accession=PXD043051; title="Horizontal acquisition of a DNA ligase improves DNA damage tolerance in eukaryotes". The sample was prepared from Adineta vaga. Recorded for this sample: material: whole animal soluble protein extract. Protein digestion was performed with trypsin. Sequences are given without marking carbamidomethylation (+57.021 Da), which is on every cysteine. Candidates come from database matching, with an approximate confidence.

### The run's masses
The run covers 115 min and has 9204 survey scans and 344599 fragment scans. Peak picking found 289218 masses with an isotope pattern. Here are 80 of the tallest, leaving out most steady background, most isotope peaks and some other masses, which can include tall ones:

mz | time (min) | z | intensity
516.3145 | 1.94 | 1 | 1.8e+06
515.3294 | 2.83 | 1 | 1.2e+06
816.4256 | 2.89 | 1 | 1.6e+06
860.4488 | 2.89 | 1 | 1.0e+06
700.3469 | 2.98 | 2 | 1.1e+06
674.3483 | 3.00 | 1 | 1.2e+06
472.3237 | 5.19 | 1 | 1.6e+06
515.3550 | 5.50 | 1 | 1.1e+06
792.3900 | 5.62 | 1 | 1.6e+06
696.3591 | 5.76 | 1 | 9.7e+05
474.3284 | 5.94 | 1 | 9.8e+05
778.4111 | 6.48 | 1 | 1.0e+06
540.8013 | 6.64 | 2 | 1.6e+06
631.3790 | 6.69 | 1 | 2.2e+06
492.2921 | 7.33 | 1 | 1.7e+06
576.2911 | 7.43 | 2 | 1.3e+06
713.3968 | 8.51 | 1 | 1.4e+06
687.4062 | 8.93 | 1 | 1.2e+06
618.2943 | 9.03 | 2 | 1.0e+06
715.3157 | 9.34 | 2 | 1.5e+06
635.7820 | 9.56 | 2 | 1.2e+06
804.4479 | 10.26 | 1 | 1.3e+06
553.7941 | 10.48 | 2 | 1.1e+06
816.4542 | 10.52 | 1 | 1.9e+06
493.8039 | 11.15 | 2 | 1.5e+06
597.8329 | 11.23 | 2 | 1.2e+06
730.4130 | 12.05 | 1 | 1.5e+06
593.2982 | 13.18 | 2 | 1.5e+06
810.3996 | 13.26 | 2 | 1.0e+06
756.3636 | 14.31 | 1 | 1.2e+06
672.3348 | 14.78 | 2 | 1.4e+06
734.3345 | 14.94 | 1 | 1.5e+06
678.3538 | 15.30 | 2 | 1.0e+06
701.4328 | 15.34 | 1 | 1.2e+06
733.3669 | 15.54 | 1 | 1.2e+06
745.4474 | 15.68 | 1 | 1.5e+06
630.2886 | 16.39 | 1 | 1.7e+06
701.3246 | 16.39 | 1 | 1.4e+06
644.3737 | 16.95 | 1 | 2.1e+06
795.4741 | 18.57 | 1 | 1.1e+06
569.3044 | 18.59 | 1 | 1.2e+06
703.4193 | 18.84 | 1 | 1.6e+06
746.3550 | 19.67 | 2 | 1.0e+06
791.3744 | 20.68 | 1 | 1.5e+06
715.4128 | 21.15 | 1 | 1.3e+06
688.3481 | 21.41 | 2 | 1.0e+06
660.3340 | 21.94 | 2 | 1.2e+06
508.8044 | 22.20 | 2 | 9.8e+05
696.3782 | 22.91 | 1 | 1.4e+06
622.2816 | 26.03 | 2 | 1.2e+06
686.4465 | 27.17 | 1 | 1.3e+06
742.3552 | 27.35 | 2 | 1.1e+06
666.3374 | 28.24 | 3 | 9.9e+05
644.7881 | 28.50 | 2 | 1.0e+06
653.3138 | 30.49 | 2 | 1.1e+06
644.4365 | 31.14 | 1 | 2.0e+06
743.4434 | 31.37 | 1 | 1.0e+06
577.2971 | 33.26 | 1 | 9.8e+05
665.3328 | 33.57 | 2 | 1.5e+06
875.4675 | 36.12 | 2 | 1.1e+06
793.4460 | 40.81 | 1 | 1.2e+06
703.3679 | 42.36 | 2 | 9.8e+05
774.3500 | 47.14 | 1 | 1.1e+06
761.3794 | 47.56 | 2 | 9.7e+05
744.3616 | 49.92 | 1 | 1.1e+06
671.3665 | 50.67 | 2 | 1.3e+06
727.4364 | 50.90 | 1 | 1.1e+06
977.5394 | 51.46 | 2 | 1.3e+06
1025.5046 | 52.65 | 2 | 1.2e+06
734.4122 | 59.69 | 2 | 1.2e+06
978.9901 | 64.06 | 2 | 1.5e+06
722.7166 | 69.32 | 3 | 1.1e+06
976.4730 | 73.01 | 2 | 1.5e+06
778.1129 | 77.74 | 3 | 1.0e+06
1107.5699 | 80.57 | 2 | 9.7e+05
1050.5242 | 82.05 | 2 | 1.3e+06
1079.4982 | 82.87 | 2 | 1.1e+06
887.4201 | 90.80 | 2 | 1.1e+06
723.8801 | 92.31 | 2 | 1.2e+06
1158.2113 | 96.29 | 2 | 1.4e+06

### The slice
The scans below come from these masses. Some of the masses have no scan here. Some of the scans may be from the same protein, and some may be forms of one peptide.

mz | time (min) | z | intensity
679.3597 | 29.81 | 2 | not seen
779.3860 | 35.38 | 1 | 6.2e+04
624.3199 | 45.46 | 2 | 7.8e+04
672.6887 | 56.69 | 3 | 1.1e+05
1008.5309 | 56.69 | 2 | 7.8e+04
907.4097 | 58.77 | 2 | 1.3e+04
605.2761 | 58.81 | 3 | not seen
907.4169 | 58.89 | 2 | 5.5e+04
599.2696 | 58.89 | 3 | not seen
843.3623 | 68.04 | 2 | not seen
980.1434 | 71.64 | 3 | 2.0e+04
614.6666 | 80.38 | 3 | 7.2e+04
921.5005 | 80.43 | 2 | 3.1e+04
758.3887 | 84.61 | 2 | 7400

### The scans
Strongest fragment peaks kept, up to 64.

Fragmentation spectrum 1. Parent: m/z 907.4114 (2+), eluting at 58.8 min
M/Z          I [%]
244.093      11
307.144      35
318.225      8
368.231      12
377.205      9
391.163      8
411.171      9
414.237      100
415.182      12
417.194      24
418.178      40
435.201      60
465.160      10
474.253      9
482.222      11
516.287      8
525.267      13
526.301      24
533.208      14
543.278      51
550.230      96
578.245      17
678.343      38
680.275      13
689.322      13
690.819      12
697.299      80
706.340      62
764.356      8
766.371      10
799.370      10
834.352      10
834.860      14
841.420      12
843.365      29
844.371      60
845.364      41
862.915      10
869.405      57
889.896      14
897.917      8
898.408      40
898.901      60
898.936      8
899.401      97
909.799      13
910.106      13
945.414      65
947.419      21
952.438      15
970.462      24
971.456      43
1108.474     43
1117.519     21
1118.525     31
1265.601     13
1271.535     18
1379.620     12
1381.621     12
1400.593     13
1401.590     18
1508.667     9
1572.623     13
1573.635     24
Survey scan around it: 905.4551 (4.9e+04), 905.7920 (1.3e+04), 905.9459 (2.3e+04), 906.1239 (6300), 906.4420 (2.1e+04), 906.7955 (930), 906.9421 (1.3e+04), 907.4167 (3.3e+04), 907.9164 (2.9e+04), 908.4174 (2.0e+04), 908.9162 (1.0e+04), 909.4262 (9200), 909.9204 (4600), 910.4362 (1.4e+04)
Marked peaks: internal DQ = 244.093; y2 = 307.144; internal FDQ = 391.163; b4 = 414.237; internal IGDE = 415.182; y3-H2O = 417.194; y3-NH3 = 418.178; y3 = 435.201; internal GDEY = 465.160; b5-H2O = 525.267; y4-NH3 = 533.208; b5 = 543.278; y4 = 550.230; a6 = 678.343; y5-NH3 = 680.275; b6-NH3 = 689.322; y5 = 697.299; b6 = 706.340; b13++ = 834.352; y13-NH3++ = 834.860; y13++ = 843.365; y6 = 844.371; b7 = 869.405; p-H2O++ = 898.408; p-NH3++ = 898.901; p-NH3++ isotope = 899.401; y7 = 945.414; b8-H2O = 952.438; b8 = 970.462; y8 = 1108.474; b9 = 1117.519; y9 = 1271.535; b11 = 1379.620; y10 = 1400.593; y10 isotope = 1401.590; y12 = 1572.623; y12 isotope = 1573.635
Leading candidate: KIGDEYYTFFDQCK
P(correct): 0.99
Not ruled out: none

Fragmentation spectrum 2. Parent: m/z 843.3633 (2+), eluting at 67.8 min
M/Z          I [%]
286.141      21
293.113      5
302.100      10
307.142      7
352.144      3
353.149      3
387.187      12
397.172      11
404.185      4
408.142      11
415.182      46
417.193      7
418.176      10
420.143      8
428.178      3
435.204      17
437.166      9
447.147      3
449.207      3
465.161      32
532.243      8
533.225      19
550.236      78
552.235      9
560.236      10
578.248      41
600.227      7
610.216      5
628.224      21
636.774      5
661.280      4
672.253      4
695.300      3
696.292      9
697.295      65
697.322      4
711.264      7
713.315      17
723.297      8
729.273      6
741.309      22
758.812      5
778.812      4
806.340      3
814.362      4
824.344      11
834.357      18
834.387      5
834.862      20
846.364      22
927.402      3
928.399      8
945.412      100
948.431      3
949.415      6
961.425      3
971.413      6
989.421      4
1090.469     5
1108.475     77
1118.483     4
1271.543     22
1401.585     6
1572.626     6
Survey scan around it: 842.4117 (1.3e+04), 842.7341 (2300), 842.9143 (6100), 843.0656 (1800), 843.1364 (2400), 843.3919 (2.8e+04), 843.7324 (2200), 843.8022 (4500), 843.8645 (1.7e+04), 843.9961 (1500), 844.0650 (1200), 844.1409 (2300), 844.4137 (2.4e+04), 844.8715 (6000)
Against scan 1, this peptide measures about 128.10 Da lighter. Recurring here: that scan's y2, y3, y4, y5, y7, y8, y9 and y12. Moved by the same mass: that scan's b4 to 286.141 (b3 here), b5 to 415.182 (b4 here), b6 to 578.248 (b5 here), b7 to 741.309 (b6 here), b9 to 989.421 (b8 here).
Marked peaks: b3 = 286.141; internal EY = 293.113; internal GDE = 302.100; y2 = 307.142; a4 = 387.187; b4-H2O = 397.172; internal DEY = 408.142; b4 = 415.182; y3-H2O = 417.193; y3-NH3 = 418.176; internal YYT = 428.178; y3 = 435.204; internal GDEY = 465.161; y4 = 550.236; b5-H2O = 560.236; b5 = 578.248; y5 = 697.295; a6 = 713.315; b6-H2O = 723.297; b6 = 741.309; b7-H2O = 824.344; p-H2O++ = 834.357; p-NH3++ = 834.862; y7-H2O = 927.402; y7-NH3 = 928.399; y7 = 945.412; a8 = 961.425; b8-H2O = 971.413; b8 = 989.421; y8-H2O = 1090.469; y8 = 1108.475; b9-H2O = 1118.483; y9 = 1271.543; y12 = 1572.626
Leading candidate: IGDEYYTFFDQCK
P(correct): 0.99
Not ruled out: none

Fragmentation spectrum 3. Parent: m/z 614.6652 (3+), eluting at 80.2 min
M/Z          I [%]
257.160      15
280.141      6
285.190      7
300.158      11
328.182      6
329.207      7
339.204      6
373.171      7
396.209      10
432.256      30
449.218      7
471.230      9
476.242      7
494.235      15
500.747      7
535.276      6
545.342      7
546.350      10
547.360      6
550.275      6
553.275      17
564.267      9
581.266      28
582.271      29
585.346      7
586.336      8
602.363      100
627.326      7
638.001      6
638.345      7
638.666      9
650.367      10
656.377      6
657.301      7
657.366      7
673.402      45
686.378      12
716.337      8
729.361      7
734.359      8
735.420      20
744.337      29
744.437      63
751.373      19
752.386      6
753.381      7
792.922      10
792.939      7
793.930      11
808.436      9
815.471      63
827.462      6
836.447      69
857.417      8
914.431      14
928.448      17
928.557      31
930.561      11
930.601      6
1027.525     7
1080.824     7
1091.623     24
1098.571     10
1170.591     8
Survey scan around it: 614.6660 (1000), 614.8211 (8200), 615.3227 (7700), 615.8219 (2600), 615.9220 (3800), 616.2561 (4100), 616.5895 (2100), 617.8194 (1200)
Marked peaks: y2-NH3 = 257.160; internal AAH = 280.141; b4 = 373.171; y4 = 432.256; y5 = 545.342; y6-NH3 = 585.346; y6 = 602.363; y13++ = 650.367; y7-NH3 = 656.377; y7 = 673.402; y15++ = 735.420; y8 = 744.437; b8 = 751.373; y16++ = 792.922; y9 = 815.471; y17++ = 836.447; b9 = 914.431; y10 = 928.557; b10 = 1027.525; y11 = 1091.623; b11 = 1098.571
Leading candidate: GISDVAAHYLAAAGISAVR
P(correct): 0.99
Not ruled out: none

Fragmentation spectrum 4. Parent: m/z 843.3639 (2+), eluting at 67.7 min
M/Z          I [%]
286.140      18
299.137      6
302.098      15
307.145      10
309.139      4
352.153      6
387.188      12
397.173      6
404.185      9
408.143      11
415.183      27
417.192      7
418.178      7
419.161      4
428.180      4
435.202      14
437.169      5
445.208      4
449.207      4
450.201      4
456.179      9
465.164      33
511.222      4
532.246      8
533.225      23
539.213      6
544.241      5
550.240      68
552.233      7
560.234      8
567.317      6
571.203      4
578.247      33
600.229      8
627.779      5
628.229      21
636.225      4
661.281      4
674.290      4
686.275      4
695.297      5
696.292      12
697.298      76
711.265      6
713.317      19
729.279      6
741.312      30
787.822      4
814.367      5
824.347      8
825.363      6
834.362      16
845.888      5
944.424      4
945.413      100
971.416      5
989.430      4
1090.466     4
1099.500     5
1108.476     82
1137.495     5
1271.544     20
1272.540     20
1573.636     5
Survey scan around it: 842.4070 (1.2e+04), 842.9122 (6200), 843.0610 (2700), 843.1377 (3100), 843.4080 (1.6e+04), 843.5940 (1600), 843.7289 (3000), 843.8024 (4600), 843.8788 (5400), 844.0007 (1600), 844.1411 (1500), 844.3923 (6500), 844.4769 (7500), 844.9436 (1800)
Same precursor as scan 2 and at about the same time. The peaks in common include that scan's b6, b8, y2, y3, y5, y7, y8 and y9.
Marked peaks: b3 = 286.140; internal GDE = 302.098; y2 = 307.145; a4 = 387.188; b4-H2O = 397.173; internal DEY = 408.143; b4 = 415.183; y3-H2O = 417.192; y3-NH3 = 418.178; internal YYT = 428.180; y3 = 435.202; internal EYY = 456.179; internal GDEY = 465.164; internal TFFD = 511.222; b5-H2O = 560.234; internal DEYY = 571.203; b5 = 578.247; y5 = 697.298; a6 = 713.317; b6 = 741.312; b7-H2O = 824.347; p-H2O++ = 834.362; y7 = 945.413; b8-H2O = 971.416; b8 = 989.430; y8-H2O = 1090.466; y8 = 1108.476; y9 = 1271.544; y9 isotope = 1272.540
Leading candidate: IGDEYYTFFDQCK
P(correct): 0.99
Not ruled out: none

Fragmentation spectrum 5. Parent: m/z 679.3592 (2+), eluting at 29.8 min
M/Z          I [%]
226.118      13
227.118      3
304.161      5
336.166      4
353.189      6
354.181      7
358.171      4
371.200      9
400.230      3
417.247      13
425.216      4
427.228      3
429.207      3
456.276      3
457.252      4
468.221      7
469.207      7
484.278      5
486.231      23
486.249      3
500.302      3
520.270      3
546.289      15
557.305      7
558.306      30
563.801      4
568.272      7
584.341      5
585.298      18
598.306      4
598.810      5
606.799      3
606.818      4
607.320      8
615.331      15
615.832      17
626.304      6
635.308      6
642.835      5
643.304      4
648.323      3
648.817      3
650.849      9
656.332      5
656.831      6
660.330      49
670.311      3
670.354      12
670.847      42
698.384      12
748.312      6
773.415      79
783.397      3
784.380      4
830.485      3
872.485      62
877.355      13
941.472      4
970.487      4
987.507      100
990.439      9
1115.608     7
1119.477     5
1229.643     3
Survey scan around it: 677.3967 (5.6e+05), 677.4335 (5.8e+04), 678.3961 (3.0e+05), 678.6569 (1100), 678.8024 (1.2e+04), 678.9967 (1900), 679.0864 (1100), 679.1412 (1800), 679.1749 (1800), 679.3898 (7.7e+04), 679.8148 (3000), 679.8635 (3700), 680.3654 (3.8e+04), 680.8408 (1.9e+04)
Marked peaks: y2 = 304.161; b4-H2O = 353.189; b4-NH3 = 354.181; internal NKD = 358.171; b4 = 371.200; y3 = 417.247; internal ANKD = 429.207; b5-H2O = 468.221; b5-NH3 = 469.207; b5 = 486.231; y4 = 546.289; a6 = 557.305; y9++ = 558.306; b6-NH3 = 568.272; b6 = 585.298; y10-NH3++ = 606.818; y10++ = 615.331; y10++ isotope = 615.832; y5-NH3 = 643.304; y11++ = 650.849; y5 = 660.330; p-H2O++ = 670.354; p-NH3++ = 670.847; b7 = 698.384; y6 = 773.415; y7 = 872.485; b9 = 941.472; y8-NH3 = 970.487; y8 = 987.507; y9 = 1115.608; y10 = 1229.643
Leading candidate: GANKDVLNEIER
P(correct): 0.99
Not ruled out: none

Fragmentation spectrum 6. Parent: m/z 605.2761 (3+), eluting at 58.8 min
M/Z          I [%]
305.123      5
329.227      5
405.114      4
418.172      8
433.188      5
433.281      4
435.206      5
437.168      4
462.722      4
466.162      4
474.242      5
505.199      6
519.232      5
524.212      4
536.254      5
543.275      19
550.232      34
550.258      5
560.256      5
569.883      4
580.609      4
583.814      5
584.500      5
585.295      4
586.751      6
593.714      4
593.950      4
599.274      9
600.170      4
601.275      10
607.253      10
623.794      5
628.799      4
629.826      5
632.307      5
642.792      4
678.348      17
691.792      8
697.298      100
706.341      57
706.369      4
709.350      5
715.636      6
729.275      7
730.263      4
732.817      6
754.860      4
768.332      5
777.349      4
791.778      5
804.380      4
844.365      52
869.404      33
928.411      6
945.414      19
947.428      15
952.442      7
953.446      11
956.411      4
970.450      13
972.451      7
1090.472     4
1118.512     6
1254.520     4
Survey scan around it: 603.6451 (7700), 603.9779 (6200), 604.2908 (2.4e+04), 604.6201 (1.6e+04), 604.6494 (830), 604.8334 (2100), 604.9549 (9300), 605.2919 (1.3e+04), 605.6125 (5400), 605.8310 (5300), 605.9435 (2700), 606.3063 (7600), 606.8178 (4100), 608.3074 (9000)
Same neutral mass as scan 1, at another charge and at about the same time. Shared peaks include scan 1's b6, b7, b8, y3, y4, y5, y6 and y7.
Marked peaks: y3-NH3 = 418.172; y3 = 435.206; b5 = 543.275; y4 = 550.232; b9-H2O++ = 550.258; p-H2O+++ = 599.274; b10-H2O++ = 623.794; a6 = 678.348; y10-H2O++ = 691.792; y5 = 697.298; b6 = 706.341; y6 = 844.365; b7 = 869.404; y7 = 945.414; b8-H2O = 952.442; b8 = 970.450; y8-H2O = 1090.472; y9-NH3 = 1254.520
Leading candidate: KIGDEYYTFFDQCK
P(correct): 0.99
Not ruled out: none

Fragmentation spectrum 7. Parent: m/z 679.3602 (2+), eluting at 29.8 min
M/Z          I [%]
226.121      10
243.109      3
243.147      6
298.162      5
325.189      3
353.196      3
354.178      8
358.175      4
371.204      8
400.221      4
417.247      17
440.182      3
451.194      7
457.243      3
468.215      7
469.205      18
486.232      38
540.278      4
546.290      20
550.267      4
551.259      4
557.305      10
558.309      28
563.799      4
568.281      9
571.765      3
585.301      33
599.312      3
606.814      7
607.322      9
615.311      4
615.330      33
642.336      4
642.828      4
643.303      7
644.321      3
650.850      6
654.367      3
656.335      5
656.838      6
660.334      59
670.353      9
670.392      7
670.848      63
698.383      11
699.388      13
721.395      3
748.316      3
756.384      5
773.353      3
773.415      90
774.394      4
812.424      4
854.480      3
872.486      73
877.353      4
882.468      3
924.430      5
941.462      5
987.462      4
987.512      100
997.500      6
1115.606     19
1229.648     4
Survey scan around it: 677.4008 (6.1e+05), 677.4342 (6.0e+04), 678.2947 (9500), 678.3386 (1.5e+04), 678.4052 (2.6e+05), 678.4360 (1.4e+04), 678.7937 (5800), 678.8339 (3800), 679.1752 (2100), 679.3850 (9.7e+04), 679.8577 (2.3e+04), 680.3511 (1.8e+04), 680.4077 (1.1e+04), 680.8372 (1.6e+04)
Same precursor as scan 5 and at about the same time. The peaks in common include scan 5's y6, y7, y8, y9, y9++, y10, y10++ and y11++.
Marked peaks: b3 = 243.109; internal NK = 243.147; b4-H2O = 353.196; b4-NH3 = 354.178; internal NKD = 358.175; b4 = 371.204; y3-NH3 = 400.221; y3 = 417.247; internal NKDV = 457.243; b5-NH3 = 469.205; b5 = 486.232; y4 = 546.290; a6 = 557.305; y9++ = 558.309; b6 = 585.301; y10-NH3++ = 606.814; y10++ = 615.330; y11-NH3++ = 642.336; y5-NH3 = 643.303; y11++ = 650.850; y5 = 660.334; p-H2O++ = 670.353; a7 = 670.392; p-NH3++ = 670.848; b7 = 698.383; y6-NH3 = 756.384; y6 = 773.415; b8 = 812.424; y7-H2O = 854.480; y7 = 872.486; b9 = 941.462; y8 = 987.512; y9 = 1115.606; y10 = 1229.648
Leading candidate: GANKDVLNEIER
P(correct): 0.99
Not ruled out: none

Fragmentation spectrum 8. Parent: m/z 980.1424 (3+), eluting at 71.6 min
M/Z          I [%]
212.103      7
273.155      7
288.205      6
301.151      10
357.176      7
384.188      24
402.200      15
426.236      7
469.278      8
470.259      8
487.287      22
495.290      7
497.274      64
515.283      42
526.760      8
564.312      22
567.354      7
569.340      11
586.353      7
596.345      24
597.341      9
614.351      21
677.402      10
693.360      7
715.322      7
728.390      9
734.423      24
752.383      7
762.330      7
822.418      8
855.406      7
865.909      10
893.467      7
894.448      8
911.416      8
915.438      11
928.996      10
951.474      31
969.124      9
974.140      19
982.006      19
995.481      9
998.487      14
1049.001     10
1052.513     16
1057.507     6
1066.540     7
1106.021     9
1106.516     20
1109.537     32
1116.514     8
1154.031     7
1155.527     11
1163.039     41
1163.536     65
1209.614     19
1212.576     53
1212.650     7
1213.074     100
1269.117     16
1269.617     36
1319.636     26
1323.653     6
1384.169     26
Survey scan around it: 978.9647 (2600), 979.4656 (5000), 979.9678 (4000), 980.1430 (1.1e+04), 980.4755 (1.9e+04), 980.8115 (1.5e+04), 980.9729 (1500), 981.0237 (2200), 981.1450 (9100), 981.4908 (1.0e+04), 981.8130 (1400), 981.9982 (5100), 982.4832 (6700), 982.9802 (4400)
Marked peaks: b3-H2O = 212.103; a4 = 273.155; y2 = 288.205; b4 = 301.151; y9++ = 526.760; y4 = 564.312; y5 = 677.402; y6 = 734.423; y15++ = 855.406; b17++ = 865.909; y7 = 894.448; b18++ = 915.438; y8 = 951.474; p-H2O+++ = 974.140; y9 = 1052.513; y10 = 1109.537; b12 = 1116.514; b13-NH3 = 1212.576; y24++ = 1319.636; y12 = 1323.653
Leading candidate: ATGASIVNDTADLKEEDVGTGCGLFEIR
P(correct): 0.90
Not ruled out: none

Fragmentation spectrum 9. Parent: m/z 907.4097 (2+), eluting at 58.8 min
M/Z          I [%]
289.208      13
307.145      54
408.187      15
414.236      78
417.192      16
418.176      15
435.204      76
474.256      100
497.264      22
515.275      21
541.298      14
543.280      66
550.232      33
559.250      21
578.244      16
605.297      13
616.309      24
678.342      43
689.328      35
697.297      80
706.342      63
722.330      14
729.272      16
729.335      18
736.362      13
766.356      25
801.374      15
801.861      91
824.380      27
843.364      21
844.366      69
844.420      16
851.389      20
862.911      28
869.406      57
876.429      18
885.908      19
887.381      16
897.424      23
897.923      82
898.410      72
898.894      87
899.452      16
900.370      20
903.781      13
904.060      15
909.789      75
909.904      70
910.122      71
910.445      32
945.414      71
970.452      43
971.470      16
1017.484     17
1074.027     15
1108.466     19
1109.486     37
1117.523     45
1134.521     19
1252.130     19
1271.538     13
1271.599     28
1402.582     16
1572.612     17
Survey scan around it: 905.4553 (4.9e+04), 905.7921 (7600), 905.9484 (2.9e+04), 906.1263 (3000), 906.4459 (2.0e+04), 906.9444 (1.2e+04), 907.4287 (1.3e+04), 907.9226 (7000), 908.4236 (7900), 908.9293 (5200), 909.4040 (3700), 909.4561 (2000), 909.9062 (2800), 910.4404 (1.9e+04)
Same neutral mass as scan 6, in a different charge state and at about the same time. Recurring here: that scan's b6, b7, b8, y3, y4, y5, y6 and y7.
Marked peaks: y2 = 307.145; b4 = 414.236; y3-H2O = 417.192; y3-NH3 = 418.176; y3 = 435.204; b5 = 543.280; y4 = 550.232; y5 = 697.297; b6 = 706.342; y13++ = 843.364; y6 = 844.366; b7-H2O = 851.389; b7 = 869.406; p-H2O++ = 898.410; p-NH3++ = 898.894; y7 = 945.414; b8 = 970.452; y8 = 1108.466; b9 = 1117.523; y9 = 1271.538
Leading candidate: KIGDEYYTFFDQCK
P(correct): 0.99
Not ruled out: none

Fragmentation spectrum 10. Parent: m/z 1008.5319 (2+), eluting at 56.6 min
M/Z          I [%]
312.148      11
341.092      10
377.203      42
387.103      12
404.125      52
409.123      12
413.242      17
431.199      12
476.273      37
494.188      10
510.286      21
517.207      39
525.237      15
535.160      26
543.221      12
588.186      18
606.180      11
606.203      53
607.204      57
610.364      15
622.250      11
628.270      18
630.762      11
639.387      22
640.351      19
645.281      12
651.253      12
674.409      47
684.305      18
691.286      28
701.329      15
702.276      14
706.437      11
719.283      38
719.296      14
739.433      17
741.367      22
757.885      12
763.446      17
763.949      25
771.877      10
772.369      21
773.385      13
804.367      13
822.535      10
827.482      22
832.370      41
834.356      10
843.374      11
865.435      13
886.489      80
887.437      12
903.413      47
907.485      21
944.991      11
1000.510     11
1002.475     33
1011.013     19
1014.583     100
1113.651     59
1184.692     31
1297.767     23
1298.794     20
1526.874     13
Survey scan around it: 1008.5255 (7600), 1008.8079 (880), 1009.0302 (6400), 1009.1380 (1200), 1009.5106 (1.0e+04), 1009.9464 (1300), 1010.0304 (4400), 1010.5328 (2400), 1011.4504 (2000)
Marked peaks: -
Leading candidate: none found

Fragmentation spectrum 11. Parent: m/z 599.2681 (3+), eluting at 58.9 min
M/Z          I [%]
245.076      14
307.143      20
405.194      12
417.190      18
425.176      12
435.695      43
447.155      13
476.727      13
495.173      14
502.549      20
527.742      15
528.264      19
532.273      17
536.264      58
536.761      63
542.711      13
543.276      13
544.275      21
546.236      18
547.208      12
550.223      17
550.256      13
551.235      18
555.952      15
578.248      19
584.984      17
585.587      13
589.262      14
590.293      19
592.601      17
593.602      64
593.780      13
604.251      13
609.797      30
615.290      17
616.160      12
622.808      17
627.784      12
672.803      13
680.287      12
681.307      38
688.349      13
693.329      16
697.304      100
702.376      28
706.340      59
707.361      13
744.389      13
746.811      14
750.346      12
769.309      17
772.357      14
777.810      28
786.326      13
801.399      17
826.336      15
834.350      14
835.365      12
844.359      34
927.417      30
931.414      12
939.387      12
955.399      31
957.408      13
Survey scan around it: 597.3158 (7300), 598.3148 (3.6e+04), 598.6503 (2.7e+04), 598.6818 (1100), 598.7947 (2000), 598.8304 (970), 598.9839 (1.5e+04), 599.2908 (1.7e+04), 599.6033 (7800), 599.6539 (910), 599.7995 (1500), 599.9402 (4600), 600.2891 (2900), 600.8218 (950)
Relative to scan 9, the neutral mass is about 18.02 Da lighter. Shared peaks include that scan's b5, b6, y2, y4, y5 and y6. Shifted by that mass, divided by the ion's charge: that scan's y13++ to 834.350.
Marked peaks: y2 = 307.143; y3-H2O = 417.190; b8++ = 476.727; b5 = 543.276; y4 = 550.223; b9++ = 550.256; p-NH3+++ = 593.602; b10-NH3++ = 615.290; b11-NH3++ = 672.803; b11++ = 681.307; y5 = 697.304; b6 = 706.340; y12-NH3++ = 769.309; y12++ = 777.810; y13++ = 834.350; y6 = 844.359; y7 = 927.417
Leading candidate: KIGDEYYT[-18.0106]FFDQCK
P(correct): 0.90
Not ruled out: none

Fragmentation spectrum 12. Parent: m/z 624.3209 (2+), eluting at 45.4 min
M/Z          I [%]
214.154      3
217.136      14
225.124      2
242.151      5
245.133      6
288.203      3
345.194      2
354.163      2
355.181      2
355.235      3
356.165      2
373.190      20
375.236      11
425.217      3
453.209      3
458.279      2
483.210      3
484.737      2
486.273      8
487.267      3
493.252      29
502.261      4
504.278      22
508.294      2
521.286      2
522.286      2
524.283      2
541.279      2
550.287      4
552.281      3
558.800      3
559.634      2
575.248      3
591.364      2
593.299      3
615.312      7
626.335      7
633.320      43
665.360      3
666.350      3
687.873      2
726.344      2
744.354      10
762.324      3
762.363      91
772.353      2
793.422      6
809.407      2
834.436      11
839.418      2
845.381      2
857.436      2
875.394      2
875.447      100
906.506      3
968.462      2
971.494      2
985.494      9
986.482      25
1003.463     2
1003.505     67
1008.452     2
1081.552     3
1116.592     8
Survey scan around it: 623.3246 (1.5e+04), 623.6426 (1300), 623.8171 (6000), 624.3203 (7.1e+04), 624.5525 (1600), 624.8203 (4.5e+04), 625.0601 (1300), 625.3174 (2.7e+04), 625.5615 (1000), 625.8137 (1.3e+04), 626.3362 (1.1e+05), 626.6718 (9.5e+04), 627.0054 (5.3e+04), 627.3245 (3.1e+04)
Marked peaks: internal LQ-CO = 214.154; a2 = 217.136; internal LQ = 242.151; b2 = 245.133; y2 = 288.203; a3 = 345.194; b3-H2O = 355.181; internal LQL = 355.235; b3-NH3 = 356.165; b3 = 373.190; y3 = 375.236; a4 = 458.279; b4 = 486.273; y8-H2O++ = 493.252; y8++ = 502.261; y4 = 504.278; y9-NH3++ = 550.287; y9++ = 558.800; b5 = 615.312; y5 = 633.320; b6-H2O = 726.344; b6 = 744.354; y6 = 762.363; y7-H2O = 857.436; y7 = 875.447; y8-H2O = 985.494; y8-NH3 = 986.482; y8 = 1003.505; y9 = 1116.592
Leading candidate: MLQLEEESIR
P(correct): 0.99
Not ruled out: none

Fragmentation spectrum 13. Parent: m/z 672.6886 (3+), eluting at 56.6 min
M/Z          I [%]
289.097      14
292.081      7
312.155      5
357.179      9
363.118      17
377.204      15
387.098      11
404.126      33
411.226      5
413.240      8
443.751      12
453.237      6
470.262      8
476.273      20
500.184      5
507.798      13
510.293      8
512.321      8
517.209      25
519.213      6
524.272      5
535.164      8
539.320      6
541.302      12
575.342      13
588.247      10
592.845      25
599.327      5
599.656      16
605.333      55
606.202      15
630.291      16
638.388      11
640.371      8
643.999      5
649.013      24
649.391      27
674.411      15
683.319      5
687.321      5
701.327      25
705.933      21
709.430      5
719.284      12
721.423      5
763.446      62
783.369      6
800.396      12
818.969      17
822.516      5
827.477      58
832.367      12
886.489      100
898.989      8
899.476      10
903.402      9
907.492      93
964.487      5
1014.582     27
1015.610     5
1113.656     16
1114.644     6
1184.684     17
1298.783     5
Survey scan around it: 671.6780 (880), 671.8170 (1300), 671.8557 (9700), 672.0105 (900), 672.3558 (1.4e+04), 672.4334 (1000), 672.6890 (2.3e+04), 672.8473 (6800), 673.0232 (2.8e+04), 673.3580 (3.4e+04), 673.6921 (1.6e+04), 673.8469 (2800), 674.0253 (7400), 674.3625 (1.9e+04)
Marked peaks: -
Leading candidate: unassigned

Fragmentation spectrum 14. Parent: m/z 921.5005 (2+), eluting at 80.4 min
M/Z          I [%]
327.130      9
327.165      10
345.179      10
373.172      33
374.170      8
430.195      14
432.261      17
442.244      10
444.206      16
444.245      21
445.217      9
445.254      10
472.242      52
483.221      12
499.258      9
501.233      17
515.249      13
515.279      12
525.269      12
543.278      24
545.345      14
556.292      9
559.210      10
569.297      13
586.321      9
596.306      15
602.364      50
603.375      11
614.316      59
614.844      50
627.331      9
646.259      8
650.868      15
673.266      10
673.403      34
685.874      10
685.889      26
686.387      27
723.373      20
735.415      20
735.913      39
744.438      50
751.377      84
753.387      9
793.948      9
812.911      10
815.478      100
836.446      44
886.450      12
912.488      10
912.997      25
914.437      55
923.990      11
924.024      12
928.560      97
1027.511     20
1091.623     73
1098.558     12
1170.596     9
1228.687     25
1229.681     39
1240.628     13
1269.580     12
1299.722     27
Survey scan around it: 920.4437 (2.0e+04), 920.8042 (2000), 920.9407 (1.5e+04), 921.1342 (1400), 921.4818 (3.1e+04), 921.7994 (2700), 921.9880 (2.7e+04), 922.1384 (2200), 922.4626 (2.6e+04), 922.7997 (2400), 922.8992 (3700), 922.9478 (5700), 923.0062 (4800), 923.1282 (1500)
The same neutral mass as scan 3, at another charge and at about the same time. Recurring here: that scan's y6, y7, y8, y9, y10, y11, y15++ and y17++.
Marked peaks: a4 = 345.179; b4 = 373.172; y4 = 432.261; a5 = 444.245; b5 = 472.242; b6-H2O = 525.269; b6 = 543.278; y5 = 545.345; a7 = 586.321; b7-H2O = 596.306; y6 = 602.364; b7 = 614.316; y12++ = 614.844; y7 = 673.403; y14++ = 685.874; y15++ = 735.415; y8 = 744.438; b8 = 751.377; y9 = 815.478; y17++ = 836.446; a9 = 886.450; p-H2O++ = 912.488; p-NH3++ = 912.997; b9 = 914.437; y10 = 928.560; b10 = 1027.511; y11 = 1091.623; b11 = 1098.558; y12 = 1228.687; b13 = 1240.628; y13 = 1299.722
Leading candidate: GISDVAAHYLAAAGISAVR
P(correct): 0.99
Not ruled out: none

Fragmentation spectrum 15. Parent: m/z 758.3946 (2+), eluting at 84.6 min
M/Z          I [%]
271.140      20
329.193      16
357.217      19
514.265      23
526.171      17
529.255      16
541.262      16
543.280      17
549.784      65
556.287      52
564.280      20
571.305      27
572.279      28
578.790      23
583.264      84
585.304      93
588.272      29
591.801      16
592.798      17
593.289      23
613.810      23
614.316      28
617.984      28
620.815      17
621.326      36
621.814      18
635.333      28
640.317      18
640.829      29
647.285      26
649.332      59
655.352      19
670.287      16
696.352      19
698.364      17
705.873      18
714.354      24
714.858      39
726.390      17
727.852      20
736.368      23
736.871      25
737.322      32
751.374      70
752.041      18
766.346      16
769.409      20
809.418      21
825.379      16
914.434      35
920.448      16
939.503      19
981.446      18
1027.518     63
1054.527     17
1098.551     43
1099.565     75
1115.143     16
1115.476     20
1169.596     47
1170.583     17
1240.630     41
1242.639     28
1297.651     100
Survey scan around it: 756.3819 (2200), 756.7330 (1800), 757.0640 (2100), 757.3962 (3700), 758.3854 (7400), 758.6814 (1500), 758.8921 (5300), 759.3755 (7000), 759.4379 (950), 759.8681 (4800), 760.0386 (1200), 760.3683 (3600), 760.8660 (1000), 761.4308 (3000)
Compared with scan 3, this peptide measures about 326.20 Da lighter. Recurring here: that scan's b8, b9, b10 and b11.
Marked peaks: internal AAAG = 271.140; b10++ = 514.265; b6 = 543.280; b11++ = 549.784; b12++ = 585.304; b7 = 614.316; b13++ = 620.815; b14-H2O++ = 640.317; b14++ = 649.332; b15++ = 705.873; b8 = 751.374; b9 = 914.434; b10 = 1027.518; b11 = 1098.551; b12 = 1169.596; b13 = 1240.630; b14 = 1297.651
Leading candidate: GISDVAAHYLAAAGIS
P(correct): 0.99
Not ruled out: none

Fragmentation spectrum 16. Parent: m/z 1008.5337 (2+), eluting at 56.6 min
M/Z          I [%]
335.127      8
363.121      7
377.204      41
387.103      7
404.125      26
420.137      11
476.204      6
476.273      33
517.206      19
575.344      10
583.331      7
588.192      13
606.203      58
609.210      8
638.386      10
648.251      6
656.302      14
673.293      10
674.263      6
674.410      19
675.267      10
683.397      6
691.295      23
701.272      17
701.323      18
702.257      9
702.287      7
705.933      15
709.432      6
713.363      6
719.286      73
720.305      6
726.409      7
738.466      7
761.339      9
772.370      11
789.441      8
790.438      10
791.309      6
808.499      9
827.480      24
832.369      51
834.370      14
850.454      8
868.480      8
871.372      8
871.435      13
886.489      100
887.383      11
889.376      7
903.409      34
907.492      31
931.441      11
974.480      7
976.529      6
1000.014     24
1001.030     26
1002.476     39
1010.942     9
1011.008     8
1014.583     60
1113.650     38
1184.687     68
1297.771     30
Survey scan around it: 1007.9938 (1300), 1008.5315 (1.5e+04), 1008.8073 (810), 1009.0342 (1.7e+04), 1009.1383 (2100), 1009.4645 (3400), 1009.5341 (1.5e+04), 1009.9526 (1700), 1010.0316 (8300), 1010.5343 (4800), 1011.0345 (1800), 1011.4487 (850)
Marked peaks: -
Leading candidate: unassigned

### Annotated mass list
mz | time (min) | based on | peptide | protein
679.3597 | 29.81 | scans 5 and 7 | GANKDVLNEIER | T-complex protein 1 subunit gamma (A0A814BN52)
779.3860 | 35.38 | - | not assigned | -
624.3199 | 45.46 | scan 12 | MLQLEEESIR | T-complex protein 1 subunit gamma (A0A814BN52)
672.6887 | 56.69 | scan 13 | not assigned | -
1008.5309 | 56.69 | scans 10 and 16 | not assigned | -
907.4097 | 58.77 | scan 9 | KIGDEYYTFFDQCK | T-complex protein 1 subunit gamma (A0A814BN52)
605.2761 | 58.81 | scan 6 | KIGDEYYTFFDQCK | T-complex protein 1 subunit gamma (A0A814BN52)
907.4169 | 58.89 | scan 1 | KIGDEYYTFFDQCK | T-complex protein 1 subunit gamma (A0A814BN52)
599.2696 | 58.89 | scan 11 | KIGDEYYT[-18.0106]FFDQCK | T-complex protein 1 subunit gamma (A0A814BN52)
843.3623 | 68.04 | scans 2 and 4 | IGDEYYTFFDQCK | T-complex protein 1 subunit gamma (A0A814BN52)
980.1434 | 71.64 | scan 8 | ATGASIVNDTADLKEEDVGTGCGLFEIR | T-complex protein 1 subunit gamma (A0A814BN52)
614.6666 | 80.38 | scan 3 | GISDVAAHYLAAAGISAVR | T-complex protein 1 subunit gamma (A0A814BN52)
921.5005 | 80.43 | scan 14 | GISDVAAHYLAAAGISAVR | T-complex protein 1 subunit gamma (A0A814BN52)
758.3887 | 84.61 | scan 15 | GISDVAAHYLAAAGIS | T-complex protein 1 subunit gamma (A0A814BN52)

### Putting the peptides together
- Scans 1, 2, 3, 4, 5, 6, 7, 8, 9, 11, 12, 14 and 15: 7 peptides of T-complex protein 1 subunit gamma (EDS130_LOCUS12986, A0A814BN52, Adineta ricciae). These scans cover residues 273-282, 301-319, 332-373 and 384-395 of its 574 residues.